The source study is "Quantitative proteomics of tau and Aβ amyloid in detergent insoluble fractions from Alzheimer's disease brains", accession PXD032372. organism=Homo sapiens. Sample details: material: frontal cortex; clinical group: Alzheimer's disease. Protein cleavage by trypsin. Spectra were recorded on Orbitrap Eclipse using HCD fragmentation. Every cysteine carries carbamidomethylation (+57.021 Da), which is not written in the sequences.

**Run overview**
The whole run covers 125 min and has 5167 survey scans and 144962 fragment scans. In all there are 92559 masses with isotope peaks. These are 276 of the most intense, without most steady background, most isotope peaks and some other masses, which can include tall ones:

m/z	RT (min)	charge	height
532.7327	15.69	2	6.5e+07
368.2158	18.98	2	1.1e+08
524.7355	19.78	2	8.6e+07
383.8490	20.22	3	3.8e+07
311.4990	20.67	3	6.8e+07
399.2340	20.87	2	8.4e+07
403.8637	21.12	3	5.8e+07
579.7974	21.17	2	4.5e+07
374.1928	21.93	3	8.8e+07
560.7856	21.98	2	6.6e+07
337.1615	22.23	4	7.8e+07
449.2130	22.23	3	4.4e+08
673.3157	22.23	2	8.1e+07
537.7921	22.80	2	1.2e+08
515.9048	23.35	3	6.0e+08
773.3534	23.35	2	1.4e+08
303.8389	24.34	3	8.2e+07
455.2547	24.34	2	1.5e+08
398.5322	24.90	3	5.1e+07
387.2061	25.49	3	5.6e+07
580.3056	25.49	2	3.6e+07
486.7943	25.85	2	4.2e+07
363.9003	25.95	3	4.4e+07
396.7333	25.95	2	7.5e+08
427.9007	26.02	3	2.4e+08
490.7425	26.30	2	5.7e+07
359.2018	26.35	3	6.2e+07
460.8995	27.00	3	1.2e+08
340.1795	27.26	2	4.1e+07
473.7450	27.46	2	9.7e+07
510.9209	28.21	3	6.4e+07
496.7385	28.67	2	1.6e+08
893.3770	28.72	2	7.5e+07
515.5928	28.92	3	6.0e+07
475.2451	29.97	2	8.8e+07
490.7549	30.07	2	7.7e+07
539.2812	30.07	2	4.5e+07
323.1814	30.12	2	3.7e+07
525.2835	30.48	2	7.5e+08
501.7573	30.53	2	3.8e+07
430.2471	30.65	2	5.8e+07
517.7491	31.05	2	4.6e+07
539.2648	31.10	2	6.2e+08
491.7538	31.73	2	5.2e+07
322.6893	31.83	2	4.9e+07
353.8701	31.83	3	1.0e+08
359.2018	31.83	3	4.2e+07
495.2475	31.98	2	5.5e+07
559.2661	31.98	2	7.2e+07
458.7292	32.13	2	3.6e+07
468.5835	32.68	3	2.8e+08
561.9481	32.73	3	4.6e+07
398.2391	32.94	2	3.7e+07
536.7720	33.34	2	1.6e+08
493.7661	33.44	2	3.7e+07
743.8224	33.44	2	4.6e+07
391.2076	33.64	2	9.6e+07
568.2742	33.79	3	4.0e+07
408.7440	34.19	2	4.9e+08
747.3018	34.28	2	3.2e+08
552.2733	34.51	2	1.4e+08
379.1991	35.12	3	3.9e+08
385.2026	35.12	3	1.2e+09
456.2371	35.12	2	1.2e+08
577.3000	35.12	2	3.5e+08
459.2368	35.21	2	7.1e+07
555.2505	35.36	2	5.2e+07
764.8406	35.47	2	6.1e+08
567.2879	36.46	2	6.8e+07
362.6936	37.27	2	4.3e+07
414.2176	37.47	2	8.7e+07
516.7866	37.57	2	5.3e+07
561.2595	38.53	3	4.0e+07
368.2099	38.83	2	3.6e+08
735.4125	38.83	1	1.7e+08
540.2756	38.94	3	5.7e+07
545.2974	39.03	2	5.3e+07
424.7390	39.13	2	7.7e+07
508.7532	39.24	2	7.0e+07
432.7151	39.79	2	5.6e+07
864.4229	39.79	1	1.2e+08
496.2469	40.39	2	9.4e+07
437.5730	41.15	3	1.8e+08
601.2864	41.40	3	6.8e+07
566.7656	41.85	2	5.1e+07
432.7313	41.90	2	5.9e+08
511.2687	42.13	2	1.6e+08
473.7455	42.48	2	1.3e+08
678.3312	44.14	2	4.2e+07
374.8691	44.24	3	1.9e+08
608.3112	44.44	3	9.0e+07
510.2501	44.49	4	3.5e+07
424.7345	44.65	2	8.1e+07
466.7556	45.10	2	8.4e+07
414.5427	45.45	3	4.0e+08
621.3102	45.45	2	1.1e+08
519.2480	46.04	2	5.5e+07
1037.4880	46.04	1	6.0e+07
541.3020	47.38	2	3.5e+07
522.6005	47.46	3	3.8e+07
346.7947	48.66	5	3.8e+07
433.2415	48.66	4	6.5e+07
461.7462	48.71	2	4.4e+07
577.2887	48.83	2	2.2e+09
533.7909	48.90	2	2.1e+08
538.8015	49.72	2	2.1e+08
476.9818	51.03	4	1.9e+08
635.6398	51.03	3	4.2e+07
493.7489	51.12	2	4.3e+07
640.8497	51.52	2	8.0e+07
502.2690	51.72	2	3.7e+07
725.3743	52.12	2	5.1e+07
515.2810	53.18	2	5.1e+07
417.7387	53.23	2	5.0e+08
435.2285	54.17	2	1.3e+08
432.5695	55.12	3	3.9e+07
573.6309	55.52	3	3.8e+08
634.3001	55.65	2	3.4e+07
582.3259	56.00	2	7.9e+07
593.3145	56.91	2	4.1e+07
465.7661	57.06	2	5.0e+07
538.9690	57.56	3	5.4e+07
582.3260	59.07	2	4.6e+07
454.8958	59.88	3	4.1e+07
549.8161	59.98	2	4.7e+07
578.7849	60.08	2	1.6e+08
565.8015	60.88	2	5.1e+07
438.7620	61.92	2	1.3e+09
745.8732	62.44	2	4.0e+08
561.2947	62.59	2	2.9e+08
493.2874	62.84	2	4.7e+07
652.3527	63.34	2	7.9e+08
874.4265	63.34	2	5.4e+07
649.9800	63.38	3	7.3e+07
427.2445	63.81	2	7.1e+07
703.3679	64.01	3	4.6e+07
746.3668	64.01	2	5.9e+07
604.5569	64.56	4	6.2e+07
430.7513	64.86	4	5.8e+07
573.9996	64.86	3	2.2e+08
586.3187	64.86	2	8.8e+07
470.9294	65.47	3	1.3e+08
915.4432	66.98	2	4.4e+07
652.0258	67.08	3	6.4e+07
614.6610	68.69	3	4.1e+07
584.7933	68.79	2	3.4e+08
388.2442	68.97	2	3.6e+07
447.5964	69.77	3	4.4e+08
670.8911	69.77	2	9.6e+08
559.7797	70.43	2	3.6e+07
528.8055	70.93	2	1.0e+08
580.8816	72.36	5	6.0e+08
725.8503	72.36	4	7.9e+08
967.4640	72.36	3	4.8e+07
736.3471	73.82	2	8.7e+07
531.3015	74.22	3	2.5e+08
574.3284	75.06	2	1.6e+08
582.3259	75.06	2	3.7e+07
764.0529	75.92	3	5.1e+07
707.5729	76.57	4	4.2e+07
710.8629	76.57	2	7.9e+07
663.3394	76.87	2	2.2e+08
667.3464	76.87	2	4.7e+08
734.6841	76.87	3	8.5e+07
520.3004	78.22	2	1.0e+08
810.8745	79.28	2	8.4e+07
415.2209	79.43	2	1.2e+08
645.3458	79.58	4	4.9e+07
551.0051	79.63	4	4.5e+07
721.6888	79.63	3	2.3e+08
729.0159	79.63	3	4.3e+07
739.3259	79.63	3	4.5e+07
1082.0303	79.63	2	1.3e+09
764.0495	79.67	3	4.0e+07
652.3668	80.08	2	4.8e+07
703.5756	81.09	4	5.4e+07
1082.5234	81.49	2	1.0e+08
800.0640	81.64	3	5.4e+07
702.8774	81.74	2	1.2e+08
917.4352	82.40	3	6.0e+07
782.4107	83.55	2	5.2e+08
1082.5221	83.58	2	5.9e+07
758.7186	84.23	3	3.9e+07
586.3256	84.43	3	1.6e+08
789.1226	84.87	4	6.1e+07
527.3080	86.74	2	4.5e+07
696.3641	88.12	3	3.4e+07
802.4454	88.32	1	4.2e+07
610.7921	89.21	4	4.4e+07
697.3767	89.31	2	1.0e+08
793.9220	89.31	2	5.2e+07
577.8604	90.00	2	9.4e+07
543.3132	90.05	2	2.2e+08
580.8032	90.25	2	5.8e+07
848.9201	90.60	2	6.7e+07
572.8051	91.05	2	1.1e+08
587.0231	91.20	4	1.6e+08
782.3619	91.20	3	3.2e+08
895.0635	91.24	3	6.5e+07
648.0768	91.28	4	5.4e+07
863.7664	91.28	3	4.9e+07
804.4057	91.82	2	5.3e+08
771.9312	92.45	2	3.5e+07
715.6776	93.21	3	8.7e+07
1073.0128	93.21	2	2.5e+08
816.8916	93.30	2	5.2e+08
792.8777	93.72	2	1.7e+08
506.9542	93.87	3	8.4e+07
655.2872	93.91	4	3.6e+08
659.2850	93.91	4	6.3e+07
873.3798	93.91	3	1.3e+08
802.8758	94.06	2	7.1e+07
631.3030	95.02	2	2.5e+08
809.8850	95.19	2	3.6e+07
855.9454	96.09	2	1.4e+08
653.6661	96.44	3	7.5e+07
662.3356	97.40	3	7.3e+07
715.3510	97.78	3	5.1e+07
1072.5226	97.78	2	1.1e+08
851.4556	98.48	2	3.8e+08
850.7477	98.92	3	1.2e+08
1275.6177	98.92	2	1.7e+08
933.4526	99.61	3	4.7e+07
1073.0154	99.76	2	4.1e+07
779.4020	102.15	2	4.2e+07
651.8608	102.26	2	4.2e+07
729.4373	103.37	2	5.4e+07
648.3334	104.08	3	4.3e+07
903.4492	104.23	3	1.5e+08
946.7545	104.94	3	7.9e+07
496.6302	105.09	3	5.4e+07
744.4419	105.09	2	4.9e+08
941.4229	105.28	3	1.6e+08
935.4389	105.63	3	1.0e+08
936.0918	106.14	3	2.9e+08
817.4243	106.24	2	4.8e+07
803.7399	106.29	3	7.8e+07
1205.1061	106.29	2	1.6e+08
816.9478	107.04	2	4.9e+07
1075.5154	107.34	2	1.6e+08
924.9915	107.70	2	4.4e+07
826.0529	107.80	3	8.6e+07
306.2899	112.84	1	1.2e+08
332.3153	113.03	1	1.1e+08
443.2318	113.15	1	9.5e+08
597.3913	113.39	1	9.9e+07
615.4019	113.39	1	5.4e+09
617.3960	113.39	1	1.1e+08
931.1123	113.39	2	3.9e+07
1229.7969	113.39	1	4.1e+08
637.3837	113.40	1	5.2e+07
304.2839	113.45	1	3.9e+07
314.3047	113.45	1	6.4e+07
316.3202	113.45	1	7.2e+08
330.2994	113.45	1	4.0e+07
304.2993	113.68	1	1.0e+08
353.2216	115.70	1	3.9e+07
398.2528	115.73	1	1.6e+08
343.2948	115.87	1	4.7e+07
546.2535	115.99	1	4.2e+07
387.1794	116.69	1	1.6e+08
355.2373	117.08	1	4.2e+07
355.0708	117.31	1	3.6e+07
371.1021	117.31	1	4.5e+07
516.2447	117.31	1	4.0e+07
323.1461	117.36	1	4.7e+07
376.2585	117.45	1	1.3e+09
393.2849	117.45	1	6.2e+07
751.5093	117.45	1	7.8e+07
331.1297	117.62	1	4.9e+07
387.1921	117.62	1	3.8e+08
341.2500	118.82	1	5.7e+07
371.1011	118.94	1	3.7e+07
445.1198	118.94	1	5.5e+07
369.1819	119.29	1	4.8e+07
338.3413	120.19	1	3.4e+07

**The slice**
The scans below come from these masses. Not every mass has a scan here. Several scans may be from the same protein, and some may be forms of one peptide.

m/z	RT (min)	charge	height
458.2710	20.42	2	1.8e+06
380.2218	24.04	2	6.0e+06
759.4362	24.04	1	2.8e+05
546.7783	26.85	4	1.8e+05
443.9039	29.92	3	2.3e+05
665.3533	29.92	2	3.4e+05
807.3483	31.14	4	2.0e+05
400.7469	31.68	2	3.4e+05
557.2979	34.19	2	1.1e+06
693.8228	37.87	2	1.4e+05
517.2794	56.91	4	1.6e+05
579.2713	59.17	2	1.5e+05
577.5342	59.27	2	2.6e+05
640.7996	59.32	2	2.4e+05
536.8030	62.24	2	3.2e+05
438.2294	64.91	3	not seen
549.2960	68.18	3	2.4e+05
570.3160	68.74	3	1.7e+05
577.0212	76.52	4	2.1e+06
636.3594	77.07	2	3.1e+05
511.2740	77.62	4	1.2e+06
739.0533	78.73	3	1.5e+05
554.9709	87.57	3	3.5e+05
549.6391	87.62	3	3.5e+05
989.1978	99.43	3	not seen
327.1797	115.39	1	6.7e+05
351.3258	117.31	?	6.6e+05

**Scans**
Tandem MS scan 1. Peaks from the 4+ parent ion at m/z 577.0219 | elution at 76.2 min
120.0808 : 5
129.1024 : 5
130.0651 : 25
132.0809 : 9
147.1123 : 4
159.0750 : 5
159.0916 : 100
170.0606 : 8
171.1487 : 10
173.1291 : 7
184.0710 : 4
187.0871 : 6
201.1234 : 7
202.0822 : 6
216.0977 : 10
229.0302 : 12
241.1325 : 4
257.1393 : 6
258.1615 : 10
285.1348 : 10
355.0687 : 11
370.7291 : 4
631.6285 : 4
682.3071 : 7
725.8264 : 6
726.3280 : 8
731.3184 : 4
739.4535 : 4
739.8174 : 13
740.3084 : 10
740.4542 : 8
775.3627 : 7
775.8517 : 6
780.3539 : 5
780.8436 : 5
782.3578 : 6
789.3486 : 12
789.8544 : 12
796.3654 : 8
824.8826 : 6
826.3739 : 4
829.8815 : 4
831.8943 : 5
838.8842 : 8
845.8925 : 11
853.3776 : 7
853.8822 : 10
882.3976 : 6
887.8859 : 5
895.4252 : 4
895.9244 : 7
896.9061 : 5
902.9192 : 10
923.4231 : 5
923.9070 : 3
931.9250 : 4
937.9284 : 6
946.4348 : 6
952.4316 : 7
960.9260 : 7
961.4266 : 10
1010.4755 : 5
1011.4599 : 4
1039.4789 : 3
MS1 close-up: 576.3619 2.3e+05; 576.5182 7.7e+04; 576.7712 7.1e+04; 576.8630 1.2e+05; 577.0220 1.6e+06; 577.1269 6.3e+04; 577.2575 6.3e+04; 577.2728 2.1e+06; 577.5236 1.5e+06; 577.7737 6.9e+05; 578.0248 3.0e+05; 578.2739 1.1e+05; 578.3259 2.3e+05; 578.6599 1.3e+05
Assignments: y(1) 147.1123 | y(13)(2+) 829.8815 | y(15)(2+) 960.9260 | y(16)(2+) 1010.4755 | y(1)-18 129.1024 | y(15)-17(2+) 952.4316 | imm(F) 120.0808 | imm(W) 159.0916 | y(15)(2+) 13C 961.4266
Top candidate: DVAVDFTQEEWQQLDPEQK 50% or something else 50%
Source protein: Zinc finger protein 12 (ZNF12, P17014), if the peptide is right

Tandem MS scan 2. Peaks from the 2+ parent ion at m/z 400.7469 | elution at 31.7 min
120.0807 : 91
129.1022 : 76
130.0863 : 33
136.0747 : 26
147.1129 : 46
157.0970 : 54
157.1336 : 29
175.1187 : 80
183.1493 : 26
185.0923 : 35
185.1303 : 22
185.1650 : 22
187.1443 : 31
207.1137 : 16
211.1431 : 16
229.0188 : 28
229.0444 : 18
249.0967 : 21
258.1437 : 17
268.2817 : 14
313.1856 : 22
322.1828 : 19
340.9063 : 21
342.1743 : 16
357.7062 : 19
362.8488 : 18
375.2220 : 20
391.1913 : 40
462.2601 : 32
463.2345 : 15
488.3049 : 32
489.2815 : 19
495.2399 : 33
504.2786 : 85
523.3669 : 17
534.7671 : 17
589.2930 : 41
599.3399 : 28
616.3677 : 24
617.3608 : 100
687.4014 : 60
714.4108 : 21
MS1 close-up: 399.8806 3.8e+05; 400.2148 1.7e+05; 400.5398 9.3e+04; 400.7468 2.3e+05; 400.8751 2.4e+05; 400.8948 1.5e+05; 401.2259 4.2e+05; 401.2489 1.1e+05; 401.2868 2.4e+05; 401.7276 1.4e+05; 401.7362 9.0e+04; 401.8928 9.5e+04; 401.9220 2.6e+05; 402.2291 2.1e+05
Assignments: y(1) 147.1129 | y(3) 375.2220 | y(4) 488.3049 | y(5) 616.3677 | y(6) 687.4014 | b(2) 185.1303 | b(3) 313.1856 | y(1)-18 129.1022 | y(1)-17 130.0863 | y(2)-18 258.1437 | y(5)-17 599.3399 | a(2) 157.1336
Top candidate: LAQLVEK 85% or something else 15%
Source protein: Syntaxin-binding protein 3 (STXBP3, O00186) (or a close relative)

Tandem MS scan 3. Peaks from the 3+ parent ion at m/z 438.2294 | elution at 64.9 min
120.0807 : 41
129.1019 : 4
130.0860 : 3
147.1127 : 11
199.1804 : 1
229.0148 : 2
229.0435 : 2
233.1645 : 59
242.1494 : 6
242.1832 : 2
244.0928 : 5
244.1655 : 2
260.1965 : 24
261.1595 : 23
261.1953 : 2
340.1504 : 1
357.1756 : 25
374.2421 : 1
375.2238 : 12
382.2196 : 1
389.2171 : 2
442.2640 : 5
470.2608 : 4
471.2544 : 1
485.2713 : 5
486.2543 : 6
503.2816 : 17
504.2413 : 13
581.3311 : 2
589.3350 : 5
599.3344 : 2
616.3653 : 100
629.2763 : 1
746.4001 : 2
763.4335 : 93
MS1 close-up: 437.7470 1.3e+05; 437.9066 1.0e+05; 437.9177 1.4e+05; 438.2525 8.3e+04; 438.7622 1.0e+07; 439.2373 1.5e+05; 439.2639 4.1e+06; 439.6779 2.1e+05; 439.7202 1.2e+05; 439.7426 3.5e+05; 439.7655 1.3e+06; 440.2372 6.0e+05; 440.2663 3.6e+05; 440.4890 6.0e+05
Assignments: y(1) 147.1127 | y(2) 260.1965 | y(3) 374.2421 | y(4)(2+) 244.1655 | y(6) 763.4335 | y(6)(2+) 382.2196 | y(1)-18 129.1019 | y(1)-17 130.0860 | internal-EFLN 504.2413 | imm(F) 120.0807
Top candidate: TVDFSEFLNIK 95%
Source protein: Integrin beta-1-binding protein 2 (ITGB1BP2, Q9UKP3)

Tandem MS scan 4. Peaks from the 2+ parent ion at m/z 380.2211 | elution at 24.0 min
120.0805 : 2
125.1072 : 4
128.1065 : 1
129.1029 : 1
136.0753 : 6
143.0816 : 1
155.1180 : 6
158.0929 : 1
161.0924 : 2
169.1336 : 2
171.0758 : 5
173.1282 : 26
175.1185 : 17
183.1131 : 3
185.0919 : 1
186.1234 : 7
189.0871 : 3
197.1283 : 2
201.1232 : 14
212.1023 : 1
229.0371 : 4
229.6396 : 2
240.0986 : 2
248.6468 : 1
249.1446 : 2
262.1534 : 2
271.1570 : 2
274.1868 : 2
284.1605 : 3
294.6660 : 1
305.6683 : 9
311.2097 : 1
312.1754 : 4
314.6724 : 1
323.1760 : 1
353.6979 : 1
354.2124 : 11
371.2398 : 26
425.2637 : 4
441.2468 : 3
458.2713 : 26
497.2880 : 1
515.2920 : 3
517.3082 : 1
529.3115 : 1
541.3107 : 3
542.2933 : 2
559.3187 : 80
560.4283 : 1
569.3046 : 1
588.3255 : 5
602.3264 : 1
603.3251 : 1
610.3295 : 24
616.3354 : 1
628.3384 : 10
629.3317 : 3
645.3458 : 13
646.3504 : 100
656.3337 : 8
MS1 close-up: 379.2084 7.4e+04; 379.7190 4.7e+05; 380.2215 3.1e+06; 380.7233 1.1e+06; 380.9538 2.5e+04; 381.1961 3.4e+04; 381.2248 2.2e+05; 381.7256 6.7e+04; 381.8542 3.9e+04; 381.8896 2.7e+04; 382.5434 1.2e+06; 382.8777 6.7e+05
Assignments: y(1) 175.1185 | y(2) 274.1868 | y(3) 371.2398 | y(4) 458.2713 | y(4)(2+) 229.6396 | y(5) 559.3187 | y(6) 646.3504 | b(2) 201.1232 | y(1)-17 158.0929 | y(3)-17 354.2124 | y(4)-17 441.2468 | y(5)-18 541.3107 | y(5)-17 542.2933 | y(5)-18(2+) 271.1570 | y(6)-18 628.3384 | y(6)-18(2+) 314.6724 | b(2)-18 183.1131 | b(3)-18 284.1605 | a(2) 173.1282 | internal-ST-28 161.0924 | internal-PV-28 169.1336 | internal-ST-18 171.0758 | internal-SP 185.0919 | internal-ST 189.0871 | internal-PV 197.1283
Top candidate: LSTSPVR 99%
Source protein: Band 4.1-like protein 3 (EPB41L3, Q9Y2J2)

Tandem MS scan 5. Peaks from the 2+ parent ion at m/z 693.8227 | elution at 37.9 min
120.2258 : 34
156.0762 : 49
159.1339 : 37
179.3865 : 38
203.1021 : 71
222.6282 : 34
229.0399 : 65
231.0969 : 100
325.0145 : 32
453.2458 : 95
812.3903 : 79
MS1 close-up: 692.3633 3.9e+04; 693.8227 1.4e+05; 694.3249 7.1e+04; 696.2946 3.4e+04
Assignments: y(1) 156.0762 | y(4) 453.2458 | y(7) 812.3903 | b(2) 231.0969 | a(2) 203.1021
Top candidate: TESSGIETEPTVH 90%
Source protein: Band 4.1-like protein 3 (EPB41L3, Q9Y2J2)

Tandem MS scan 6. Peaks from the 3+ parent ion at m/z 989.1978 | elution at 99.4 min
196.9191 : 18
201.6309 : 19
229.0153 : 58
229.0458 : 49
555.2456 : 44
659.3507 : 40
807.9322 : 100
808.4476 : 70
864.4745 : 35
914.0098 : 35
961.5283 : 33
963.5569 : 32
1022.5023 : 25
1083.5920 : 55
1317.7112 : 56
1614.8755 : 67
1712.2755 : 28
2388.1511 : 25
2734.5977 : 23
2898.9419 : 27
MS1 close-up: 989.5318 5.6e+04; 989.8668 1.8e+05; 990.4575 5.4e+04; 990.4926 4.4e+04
Assignments: y(10) 1083.5920 | y(12) 1317.7112 | y(12)(2+) 659.3507 | y(15) 1614.8755 | y(15)(2+) 807.9322 | y(16)(2+) 864.4745 | y(17)(2+) 914.0098 | y(18)(2+) 963.5569 | b(5) 555.2456
Top candidate: (pyro)-QEINSPTSTVVVIPSIPHPSLNHGFLAK 90%
Source protein: Neurobeachin (NBEA, Q8NFP9)

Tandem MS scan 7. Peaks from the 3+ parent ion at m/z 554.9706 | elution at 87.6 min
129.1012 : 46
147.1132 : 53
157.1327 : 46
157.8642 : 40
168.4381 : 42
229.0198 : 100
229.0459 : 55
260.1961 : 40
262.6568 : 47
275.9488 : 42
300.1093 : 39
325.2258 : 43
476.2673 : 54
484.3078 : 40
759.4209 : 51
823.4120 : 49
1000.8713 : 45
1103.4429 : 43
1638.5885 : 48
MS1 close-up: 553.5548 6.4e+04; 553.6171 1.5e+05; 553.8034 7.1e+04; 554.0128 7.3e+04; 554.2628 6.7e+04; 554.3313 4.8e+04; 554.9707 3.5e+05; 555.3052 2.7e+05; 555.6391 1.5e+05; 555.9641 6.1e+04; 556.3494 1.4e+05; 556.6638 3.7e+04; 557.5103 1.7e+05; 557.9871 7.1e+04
Assignments: y(1) 147.1132 | y(2) 260.1961 | y(4) 476.2673 | y(7) 823.4120 | b(4) 484.3078 | y(1)-18 129.1012 | y(7)-64 759.4209
Top candidate: KLELQVESM(ox)LSEIK 90%
Source protein: Optineurin (OPTN, Q96CV9)

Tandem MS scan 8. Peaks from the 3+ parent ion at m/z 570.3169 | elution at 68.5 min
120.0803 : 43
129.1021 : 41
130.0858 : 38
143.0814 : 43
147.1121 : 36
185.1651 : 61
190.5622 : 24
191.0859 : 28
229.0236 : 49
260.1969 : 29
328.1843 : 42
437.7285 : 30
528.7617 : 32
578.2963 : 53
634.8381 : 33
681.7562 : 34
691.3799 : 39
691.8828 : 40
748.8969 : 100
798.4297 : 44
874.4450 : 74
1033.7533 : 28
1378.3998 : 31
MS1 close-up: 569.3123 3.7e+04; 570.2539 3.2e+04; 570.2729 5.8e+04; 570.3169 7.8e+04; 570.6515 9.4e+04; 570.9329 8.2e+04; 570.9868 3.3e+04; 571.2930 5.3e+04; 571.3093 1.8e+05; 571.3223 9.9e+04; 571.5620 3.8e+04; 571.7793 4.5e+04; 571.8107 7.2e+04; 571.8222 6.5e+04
Assignments: y(10)(2+) 528.7617 | y(11)(2+) 578.2963 | y(12)(2+) 634.8381 | y(13)(2+) 691.3799 | y(14)(2+) 748.8969 | y(15)(2+) 798.4297 | b(3) 328.1843 | a(2) 185.1651 | internal-AA 143.0814 | y(13)(2+) 13C 691.8828
Top candidate: IVDLLVEAAGPGQDRR 90%
Source protein: Cytosolic endo-beta-N-acetylglucosaminidase (ENGASE, Q8NFI3)

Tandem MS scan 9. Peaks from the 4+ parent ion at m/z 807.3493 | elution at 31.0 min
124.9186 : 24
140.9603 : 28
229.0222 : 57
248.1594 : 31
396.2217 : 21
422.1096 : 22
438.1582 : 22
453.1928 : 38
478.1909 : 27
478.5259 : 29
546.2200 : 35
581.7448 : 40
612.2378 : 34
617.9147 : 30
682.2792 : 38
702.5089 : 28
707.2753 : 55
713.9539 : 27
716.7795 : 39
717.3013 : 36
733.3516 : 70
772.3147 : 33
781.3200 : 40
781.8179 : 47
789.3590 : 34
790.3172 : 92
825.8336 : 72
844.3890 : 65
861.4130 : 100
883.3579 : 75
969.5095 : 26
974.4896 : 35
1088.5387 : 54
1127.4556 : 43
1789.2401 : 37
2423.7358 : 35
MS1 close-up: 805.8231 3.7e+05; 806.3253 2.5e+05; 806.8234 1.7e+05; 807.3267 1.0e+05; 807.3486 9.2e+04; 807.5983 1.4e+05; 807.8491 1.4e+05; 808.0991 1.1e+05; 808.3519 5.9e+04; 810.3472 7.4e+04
Assignments: y(2) 248.1594 | y(7) 733.3516 | y(8) 861.4130 | y(9) 974.4896 | y(10) 1088.5387 | b(6) 707.2753 | b(8)(2+) 453.1928 | b(10)(2+) 546.2200 | b(11)(2+) 581.7448 | b(13)(2+) 682.2792 | b(15)(2+) 790.3172 | b(16)(2+) 825.8336 | b(18)(3+) 617.9147 | y(8)-17 844.3890 | b(14)-18(2+) 716.7795 | b(15)-18(2+) 781.3200 | b(15)-17(2+) 781.8179
Top candidate: HETSDHPTEGASNSEANSADTNIQNADNATK 90%
Source protein: Diacylglycerol kinase gamma (DGKG, P49619)

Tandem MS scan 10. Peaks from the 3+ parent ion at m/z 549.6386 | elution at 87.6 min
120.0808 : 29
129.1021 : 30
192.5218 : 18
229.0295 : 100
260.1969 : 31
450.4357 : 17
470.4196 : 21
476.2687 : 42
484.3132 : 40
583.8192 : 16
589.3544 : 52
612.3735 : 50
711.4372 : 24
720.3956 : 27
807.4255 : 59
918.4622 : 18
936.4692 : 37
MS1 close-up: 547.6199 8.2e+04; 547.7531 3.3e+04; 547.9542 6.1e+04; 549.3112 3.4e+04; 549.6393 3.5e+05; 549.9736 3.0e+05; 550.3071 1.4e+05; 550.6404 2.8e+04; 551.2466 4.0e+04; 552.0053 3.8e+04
Compared with scan 7, this peptide measures about 16.00 Da lighter. The peaks in common include scan 7's b(4), y(2) and y(4). Moved by the same mass: scan 7's y(7) to 807.4255.
Assignments: y(2) 260.1969 | y(4) 476.2687 | y(5) 589.3544 | y(6) 720.3956 | y(7) 807.4255 | y(8) 936.4692 | b(4) 484.3132 | b(5) 612.3735 | b(6) 711.4372 | y(1)-18 129.1021 | y(8)-18 918.4622
Top candidate: KLELQVESMLSEIK 99%
Source protein: Optineurin (OPTN, Q96CV9)

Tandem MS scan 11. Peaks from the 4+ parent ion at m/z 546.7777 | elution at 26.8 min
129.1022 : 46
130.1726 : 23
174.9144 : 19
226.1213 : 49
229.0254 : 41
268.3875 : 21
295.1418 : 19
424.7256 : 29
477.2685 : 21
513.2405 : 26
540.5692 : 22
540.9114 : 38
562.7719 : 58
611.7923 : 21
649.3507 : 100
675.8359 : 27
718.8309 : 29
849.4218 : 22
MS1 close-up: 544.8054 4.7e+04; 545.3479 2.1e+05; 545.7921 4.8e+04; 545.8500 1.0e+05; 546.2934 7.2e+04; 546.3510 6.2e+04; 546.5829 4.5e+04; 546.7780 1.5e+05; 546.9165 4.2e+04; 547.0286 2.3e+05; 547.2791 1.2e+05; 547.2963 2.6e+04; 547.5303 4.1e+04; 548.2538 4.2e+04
Assignments: y(5) 477.2685 | y(7) 649.3507 | b(10)(2+) 513.2405 | b(11)(2+) 562.7719 | b(14)(2+) 718.8309 | y(1)-18 129.1022
Top candidate: SSHGSSKPQEVPQSVTATAASK 60% or something else 40%
Source protein: Neurobeachin (NBEA, Q8NFP9), if the peptide is right

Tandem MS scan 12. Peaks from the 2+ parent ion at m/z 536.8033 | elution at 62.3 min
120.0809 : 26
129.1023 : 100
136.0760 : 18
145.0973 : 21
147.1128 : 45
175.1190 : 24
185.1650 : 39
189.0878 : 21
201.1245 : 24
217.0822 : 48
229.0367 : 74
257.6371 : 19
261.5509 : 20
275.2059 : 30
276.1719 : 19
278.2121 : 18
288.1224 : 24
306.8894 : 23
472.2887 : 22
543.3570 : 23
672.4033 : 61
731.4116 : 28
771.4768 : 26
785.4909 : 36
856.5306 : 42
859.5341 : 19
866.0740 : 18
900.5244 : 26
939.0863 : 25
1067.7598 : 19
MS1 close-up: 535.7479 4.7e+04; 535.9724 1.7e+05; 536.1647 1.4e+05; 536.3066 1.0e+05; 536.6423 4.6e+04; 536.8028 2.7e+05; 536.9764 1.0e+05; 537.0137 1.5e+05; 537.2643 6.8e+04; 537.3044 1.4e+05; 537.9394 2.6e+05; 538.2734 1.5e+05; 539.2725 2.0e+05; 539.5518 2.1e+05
Assignments: y(1) 175.1190 | y(4) 472.2887 | y(6) 672.4033 | y(7) 785.4909 | y(8) 856.5306 | b(2) 217.0822 | b(3) 288.1224 | a(2) 189.0878
Top candidate: SEALSLPTVR 99%
Source protein: Zinc finger and BTB domain-containing protein 18 (ZBTB18, Q99592)

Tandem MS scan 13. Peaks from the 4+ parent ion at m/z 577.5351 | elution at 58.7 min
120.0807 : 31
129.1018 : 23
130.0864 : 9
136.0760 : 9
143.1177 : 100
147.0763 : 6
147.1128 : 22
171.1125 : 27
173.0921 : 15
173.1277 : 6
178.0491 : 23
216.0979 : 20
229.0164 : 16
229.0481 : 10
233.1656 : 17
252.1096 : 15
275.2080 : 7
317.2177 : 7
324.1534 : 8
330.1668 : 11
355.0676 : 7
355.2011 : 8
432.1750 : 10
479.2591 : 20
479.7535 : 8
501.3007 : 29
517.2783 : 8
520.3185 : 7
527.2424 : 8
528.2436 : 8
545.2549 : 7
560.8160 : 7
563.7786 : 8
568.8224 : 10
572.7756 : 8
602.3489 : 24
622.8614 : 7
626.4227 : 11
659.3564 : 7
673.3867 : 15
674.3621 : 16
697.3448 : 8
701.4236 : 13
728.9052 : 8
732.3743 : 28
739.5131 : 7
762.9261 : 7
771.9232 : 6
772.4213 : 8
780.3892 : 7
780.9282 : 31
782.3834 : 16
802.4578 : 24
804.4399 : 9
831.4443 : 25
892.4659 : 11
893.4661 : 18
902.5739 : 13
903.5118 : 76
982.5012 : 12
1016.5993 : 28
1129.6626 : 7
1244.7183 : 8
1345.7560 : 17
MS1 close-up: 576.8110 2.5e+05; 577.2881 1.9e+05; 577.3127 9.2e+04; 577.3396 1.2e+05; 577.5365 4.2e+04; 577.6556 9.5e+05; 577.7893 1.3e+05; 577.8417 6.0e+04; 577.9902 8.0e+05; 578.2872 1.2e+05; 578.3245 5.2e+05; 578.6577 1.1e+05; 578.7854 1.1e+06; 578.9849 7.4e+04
Assignments: no assignments
Top candidate: unknown

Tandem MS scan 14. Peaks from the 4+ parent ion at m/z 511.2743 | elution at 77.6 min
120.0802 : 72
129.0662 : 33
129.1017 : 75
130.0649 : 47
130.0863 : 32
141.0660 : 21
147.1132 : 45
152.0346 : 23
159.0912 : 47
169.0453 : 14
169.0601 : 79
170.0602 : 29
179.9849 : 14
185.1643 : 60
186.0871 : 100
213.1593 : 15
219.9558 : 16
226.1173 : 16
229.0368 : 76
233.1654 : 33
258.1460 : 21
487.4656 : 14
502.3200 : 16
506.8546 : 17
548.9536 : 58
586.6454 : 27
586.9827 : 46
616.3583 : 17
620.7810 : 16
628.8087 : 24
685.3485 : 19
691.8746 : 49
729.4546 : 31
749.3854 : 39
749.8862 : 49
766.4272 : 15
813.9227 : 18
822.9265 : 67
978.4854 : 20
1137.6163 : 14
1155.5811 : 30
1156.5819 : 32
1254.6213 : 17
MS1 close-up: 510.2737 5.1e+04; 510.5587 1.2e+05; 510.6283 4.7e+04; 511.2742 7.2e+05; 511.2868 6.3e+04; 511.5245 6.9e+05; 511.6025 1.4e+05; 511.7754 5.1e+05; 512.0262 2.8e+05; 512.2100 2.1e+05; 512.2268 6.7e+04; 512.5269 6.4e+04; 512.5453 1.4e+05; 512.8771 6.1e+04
Assignments: y(1) 147.1132 | y(4) 502.3200 | y(5) 616.3583 | y(6) 729.4546 | y(9) 1155.5811 | y(11)(2+) 691.8746 | y(12)(2+) 749.3854 | y(13)(2+) 822.9265 | y(13)(3+) 548.9536 | y(14)(3+) 586.6454 | b(2) 186.0871 | y(1)-18 129.1017 | y(1)-17 130.0863 | y(2)-18 258.1460 | y(13)-18(2+) 813.9227 | b(2)-17 169.0601 | internal-VL-28 185.1643 | internal-VL 213.1593 | imm(F) 120.0802 | y(14)(3+) 13C 586.9827 | y(12)(2+) 13C 749.8862 | y(9) 13C 1156.5819
Top candidate: GQVLFDKVCEHLNLLEK 99%
Source protein: Band 4.1-like protein 3 (EPB41L3, Q9Y2J2) (or a close relative)

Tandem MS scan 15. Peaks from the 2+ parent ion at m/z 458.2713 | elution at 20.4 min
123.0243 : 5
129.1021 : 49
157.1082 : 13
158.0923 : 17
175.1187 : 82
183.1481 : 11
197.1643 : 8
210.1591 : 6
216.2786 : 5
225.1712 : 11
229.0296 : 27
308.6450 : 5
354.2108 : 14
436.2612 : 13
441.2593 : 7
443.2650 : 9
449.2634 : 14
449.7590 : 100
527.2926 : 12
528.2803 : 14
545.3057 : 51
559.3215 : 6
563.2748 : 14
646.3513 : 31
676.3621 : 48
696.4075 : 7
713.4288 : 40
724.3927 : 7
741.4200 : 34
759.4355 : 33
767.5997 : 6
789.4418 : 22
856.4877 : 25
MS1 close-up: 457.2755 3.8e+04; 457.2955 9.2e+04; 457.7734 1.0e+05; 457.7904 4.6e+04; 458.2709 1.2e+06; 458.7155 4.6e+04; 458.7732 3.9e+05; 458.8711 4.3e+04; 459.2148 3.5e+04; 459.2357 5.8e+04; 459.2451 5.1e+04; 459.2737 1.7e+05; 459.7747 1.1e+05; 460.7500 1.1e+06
Compared with scan 4, the neutral mass is about 156.10 Da heavier. The peaks in common include scan 4's y(1), y(5) and y(6).
Assignments: y(1) 175.1187 | y(5) 559.3215 | y(6) 646.3513 | y(7) 759.4355 | b(5) 545.3057 | b(7) 741.4200 | y(1)-18 157.1082 | y(1)-17 158.0923 | y(3)-17 354.2108 | b(5)-18 527.2926 | b(5)-17 528.2803 | b(7)-17 724.3927 | a(7) 713.4288 | prec-18(2+) 449.2634 | prec-17(2+) 449.7590
Top candidate: RLSTSPVR 99%
Source protein: Band 4.1-like protein 3 (EPB41L3, Q9Y2J2)

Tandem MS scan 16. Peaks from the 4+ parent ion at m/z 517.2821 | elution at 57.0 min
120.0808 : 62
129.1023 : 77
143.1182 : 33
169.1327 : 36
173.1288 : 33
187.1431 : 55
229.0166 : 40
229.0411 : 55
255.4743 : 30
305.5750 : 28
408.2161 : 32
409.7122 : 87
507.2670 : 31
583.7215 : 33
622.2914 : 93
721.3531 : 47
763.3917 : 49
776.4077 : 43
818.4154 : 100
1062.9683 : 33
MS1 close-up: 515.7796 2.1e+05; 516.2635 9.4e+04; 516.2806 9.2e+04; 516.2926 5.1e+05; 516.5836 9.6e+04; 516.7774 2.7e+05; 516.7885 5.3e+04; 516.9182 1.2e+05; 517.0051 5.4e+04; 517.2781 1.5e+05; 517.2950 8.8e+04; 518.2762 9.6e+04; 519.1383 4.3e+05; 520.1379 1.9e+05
Assignments: no assignments
Top candidate: unidentified

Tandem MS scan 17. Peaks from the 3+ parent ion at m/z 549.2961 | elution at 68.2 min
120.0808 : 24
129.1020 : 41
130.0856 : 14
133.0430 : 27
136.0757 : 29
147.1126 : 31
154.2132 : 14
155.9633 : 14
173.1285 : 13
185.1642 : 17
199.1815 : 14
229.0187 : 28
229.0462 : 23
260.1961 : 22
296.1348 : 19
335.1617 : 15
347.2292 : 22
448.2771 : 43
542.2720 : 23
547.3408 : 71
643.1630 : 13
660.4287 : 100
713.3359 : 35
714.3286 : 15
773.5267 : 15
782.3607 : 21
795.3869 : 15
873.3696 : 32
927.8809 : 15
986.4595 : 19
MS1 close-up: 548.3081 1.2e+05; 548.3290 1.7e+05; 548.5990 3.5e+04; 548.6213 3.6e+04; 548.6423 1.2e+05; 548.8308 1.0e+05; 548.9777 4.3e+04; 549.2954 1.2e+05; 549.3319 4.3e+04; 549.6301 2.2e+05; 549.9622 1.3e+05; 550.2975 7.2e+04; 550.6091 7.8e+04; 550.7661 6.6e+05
Assignments: y(1) 147.1126 | y(2) 260.1961 | y(3) 347.2292 | y(4) 448.2771 | y(5) 547.3408 | y(6) 660.4287 | b(3) 296.1348 | b(5) 542.2720 | b(7) 713.3359 | b(8) 873.3696 | b(9) 986.4595 | y(1)-18 129.1020 | y(1)-17 130.0856 | imm(F) 120.0808 | imm(C(cam)) 133.0430
Top candidate: SAHFVGNCLIVTSLK 99%
Source protein: Neurobeachin (NBEA, Q8NFP9)

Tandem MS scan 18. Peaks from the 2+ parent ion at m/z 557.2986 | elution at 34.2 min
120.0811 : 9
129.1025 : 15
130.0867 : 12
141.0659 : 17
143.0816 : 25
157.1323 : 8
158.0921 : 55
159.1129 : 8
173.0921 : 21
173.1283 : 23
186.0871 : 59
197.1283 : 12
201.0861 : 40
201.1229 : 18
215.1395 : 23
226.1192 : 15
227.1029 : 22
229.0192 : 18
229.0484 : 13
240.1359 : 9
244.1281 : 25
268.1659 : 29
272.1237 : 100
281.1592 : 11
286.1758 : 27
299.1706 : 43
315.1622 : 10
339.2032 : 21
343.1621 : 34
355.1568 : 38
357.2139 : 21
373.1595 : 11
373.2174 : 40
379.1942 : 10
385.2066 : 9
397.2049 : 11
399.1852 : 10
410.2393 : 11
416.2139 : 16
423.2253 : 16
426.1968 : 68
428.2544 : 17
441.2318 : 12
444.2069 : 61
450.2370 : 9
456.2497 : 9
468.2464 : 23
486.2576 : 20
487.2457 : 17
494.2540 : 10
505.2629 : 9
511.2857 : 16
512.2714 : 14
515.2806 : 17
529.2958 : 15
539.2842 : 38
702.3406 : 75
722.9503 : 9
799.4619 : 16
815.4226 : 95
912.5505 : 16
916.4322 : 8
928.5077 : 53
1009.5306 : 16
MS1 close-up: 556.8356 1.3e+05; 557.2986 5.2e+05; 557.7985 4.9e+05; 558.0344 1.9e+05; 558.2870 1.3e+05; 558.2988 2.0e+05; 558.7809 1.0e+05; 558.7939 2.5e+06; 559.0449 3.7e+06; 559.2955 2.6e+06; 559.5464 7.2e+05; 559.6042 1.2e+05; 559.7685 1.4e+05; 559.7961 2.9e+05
Assignments: y(4) 487.2457 | y(6) 702.3406 | y(7) 815.4226 | y(8) 928.5077 | b(2) 186.0871 | b(3) 299.1706 | y(1)-18 129.1025 | y(1)-17 130.0867 | y(6)-17(2+) 343.1621 | b(3)-18 281.1592 | a(2) 158.0921
Top candidate: NALLSQNPEK 90%
Source protein: 55 kDa erythrocyte membrane protein (MPP1, Q00013)

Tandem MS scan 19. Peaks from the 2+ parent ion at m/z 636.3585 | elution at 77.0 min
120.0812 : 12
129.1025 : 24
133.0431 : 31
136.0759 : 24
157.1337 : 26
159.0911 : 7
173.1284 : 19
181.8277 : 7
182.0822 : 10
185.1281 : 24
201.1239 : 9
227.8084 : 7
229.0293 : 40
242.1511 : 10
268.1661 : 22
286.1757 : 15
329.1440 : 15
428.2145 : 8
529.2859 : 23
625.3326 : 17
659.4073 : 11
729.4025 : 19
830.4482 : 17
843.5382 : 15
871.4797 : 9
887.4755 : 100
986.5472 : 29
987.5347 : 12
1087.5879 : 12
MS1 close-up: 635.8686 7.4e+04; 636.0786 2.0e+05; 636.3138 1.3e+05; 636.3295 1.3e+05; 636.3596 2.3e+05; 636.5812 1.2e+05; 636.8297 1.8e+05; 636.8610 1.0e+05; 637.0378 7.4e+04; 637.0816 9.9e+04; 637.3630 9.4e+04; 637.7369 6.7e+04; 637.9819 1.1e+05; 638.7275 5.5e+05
Assignments: y(4) 529.2859 | y(6) 729.4025 | y(7) 830.4482 | y(8) 887.4755 | y(9) 986.5472 | y(10) 1087.5879 | b(2) 185.1281 | b(3) 286.1757 | b(3)-18 268.1661 | a(2) 157.1337 | internal-TV-28 173.1284 | internal-TV 201.1239 | imm(W) 159.0911
Top candidate: ALTVGTSIPAWR 99%
Source protein: Protein FAM171A2 (FAM171A2, A8MVW0)

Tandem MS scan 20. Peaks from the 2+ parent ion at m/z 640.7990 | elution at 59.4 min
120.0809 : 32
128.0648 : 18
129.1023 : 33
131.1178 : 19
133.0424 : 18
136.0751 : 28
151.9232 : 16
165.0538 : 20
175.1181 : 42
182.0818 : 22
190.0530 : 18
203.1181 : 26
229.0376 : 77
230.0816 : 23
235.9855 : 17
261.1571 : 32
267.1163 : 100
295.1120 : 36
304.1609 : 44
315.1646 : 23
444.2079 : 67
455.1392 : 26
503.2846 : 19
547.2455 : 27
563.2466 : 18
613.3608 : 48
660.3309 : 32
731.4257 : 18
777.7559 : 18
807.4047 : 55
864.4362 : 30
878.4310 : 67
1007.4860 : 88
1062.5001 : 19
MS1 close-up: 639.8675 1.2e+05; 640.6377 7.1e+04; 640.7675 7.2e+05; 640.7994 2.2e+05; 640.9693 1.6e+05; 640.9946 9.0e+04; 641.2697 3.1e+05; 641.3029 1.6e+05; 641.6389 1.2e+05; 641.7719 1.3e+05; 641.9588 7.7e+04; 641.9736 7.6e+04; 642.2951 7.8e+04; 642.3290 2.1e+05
Assignments: y(1) 175.1181 | y(2) 304.1609 | y(5) 547.2455 | y(6) 660.3309 | y(7) 807.4047 | y(8) 878.4310 | y(9) 1007.4860 | imm(F) 120.0809 | imm(C(cam)) 133.0424
Top candidate: LCEAFLAGDER 99%
Source protein: Cytosolic endo-beta-N-acetylglucosaminidase (ENGASE, Q8NFI3)

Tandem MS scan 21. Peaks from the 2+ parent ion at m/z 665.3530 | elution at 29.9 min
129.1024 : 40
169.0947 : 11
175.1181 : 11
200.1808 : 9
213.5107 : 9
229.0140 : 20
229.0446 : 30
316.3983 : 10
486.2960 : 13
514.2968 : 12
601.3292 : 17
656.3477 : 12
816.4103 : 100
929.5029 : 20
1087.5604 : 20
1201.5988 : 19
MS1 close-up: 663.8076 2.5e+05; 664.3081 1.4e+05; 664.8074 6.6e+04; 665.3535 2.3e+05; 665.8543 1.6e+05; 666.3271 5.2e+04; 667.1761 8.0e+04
Assignments: y(7) 816.4103 | y(8) 929.5029 | y(10) 1087.5604 | y(11) 1201.5988 | b(5) 514.2968 | y(1)-18 129.1024 | prec-18(2+) 656.3477
Top candidate: KNSAIPSELNEK 90%
Source protein: Optineurin (OPTN, Q96CV9)

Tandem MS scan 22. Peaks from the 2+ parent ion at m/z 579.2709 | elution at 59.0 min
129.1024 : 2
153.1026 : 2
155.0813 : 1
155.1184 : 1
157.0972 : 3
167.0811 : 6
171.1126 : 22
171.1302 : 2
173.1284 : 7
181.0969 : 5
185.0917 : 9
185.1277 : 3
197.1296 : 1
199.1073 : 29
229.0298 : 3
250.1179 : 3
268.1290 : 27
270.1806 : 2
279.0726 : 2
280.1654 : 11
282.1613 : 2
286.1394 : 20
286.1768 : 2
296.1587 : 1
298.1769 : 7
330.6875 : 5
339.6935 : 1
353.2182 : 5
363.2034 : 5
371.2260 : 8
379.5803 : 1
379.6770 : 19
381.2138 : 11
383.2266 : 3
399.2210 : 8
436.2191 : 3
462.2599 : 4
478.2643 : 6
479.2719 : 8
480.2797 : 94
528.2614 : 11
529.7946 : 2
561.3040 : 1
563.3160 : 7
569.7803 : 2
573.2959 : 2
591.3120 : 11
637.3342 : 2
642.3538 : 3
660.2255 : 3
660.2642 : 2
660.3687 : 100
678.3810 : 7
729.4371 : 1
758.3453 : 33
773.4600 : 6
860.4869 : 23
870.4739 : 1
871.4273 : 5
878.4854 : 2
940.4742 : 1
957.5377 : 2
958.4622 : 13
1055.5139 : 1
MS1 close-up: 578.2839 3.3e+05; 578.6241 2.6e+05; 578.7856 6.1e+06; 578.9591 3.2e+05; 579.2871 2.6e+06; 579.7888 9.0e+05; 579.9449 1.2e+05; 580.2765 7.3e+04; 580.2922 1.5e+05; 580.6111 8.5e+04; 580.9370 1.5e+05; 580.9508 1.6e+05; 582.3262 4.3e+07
Assignments: no assignments
Top candidate: unknown

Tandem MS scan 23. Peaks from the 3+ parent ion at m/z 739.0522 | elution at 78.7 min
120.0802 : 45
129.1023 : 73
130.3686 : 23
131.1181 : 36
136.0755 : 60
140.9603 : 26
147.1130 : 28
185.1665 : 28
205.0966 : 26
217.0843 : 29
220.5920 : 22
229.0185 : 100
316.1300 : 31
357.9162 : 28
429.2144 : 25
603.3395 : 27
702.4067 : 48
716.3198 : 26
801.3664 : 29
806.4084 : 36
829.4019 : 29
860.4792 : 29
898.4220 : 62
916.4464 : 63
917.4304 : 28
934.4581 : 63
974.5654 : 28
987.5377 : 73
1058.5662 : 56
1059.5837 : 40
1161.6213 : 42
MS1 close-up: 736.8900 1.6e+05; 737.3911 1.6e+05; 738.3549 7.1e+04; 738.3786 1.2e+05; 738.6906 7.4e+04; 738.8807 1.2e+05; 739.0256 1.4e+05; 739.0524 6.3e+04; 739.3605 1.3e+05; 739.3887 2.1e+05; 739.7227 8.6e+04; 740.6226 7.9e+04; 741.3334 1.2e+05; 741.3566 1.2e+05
Assignments: y(1) 147.1130 | y(5) 603.3395 | y(6) 702.4067 | y(9) 987.5377 | y(10) 1058.5662 | b(6) 716.3198 | b(7) 829.4019 | b(8) 916.4464 | y(1)-18 129.1023 | b(2)-18(2+) 120.0802 | b(8)-18 898.4220
Top candidate: KQENSELSLQAGEVVDVIEK 90%
Source protein: SH3 and PX domain-containing protein 2A (SH3PXD2A, Q5TCZ1)

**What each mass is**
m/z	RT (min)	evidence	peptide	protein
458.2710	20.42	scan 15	RLSTSPVR	EPB41L3
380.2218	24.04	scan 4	LSTSPVR	EPB41L3
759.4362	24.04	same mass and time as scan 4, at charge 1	LSTSPVR	EPB41L3
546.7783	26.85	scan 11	SSHGSSKPQEVPQSVTATAASK (uncertain)	NBEA, if the peptide is right
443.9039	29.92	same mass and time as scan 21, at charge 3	KNSAIPSELNEK	OPTN
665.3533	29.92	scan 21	KNSAIPSELNEK	OPTN
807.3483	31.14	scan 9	HETSDHPTEGASNSEANSADTNIQNADNATK	DGKG
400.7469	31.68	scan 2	LAQLVEK	STXBP3 (or a close relative)
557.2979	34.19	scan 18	NALLSQNPEK	MPP1
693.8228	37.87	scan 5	TESSGIETEPTVH	EPB41L3
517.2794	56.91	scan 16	unassigned	-
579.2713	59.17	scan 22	unassigned	-
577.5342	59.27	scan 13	unassigned	-
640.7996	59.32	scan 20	LCEAFLAGDER	ENGASE
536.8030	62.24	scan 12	SEALSLPTVR	ZBTB18
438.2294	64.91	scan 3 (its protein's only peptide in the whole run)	TVDFSEFLNIK	ITGB1BP2 (rests on one peptide)
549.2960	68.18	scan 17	SAHFVGNCLIVTSLK	NBEA
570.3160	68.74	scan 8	IVDLLVEAAGPGQDRR	ENGASE
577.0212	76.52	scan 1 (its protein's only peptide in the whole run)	DVAVDFTQEEWQQLDPEQK (only a guess)	ZNF12, if the peptide is right (rests on one peptide)
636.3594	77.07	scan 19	ALTVGTSIPAWR	FAM171A2
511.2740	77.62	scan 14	GQVLFDKVCEHLNLLEK	EPB41L3 (or a close relative)
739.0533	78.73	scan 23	KQENSELSLQAGEVVDVIEK	SH3PXD2A
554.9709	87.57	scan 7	KLELQVESM(ox)LSEIK	OPTN
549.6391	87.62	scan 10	KLELQVESMLSEIK	OPTN
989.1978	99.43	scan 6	(pyro)-QEINSPTSTVVVIPSIPHPSLNHGFLAK	NBEA
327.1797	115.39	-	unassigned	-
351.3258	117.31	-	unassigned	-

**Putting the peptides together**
- Scans 4, 5, 14 and 15: 4 peptides of Band 4.1-like protein 3 (EPB41L3, Q9Y2J2). These scans cover residues 132-148, 758-765 and 830-842 of its 1087 residues. 1 of the peptides could also come from a close relative.
- Scans 6 and 17: 2 peptides of Neurobeachin (NBEA, Q8NFP9). These scans cover residues 292-306 and 1602-1629 of its 2946 residues. Scan 11 may belong here too.
- Scans 7, 10 and 21: 2 peptides of Optineurin (OPTN, Q96CV9). These scans cover residues 340-351 and 360-373 of its 577 residues.
- Scans 8 and 20: 2 peptides of Cytosolic endo-beta-N-acetylglucosaminidase (ENGASE, Q8NFI3). These scans cover residues 201-211 and 697-712 of its 743 residues.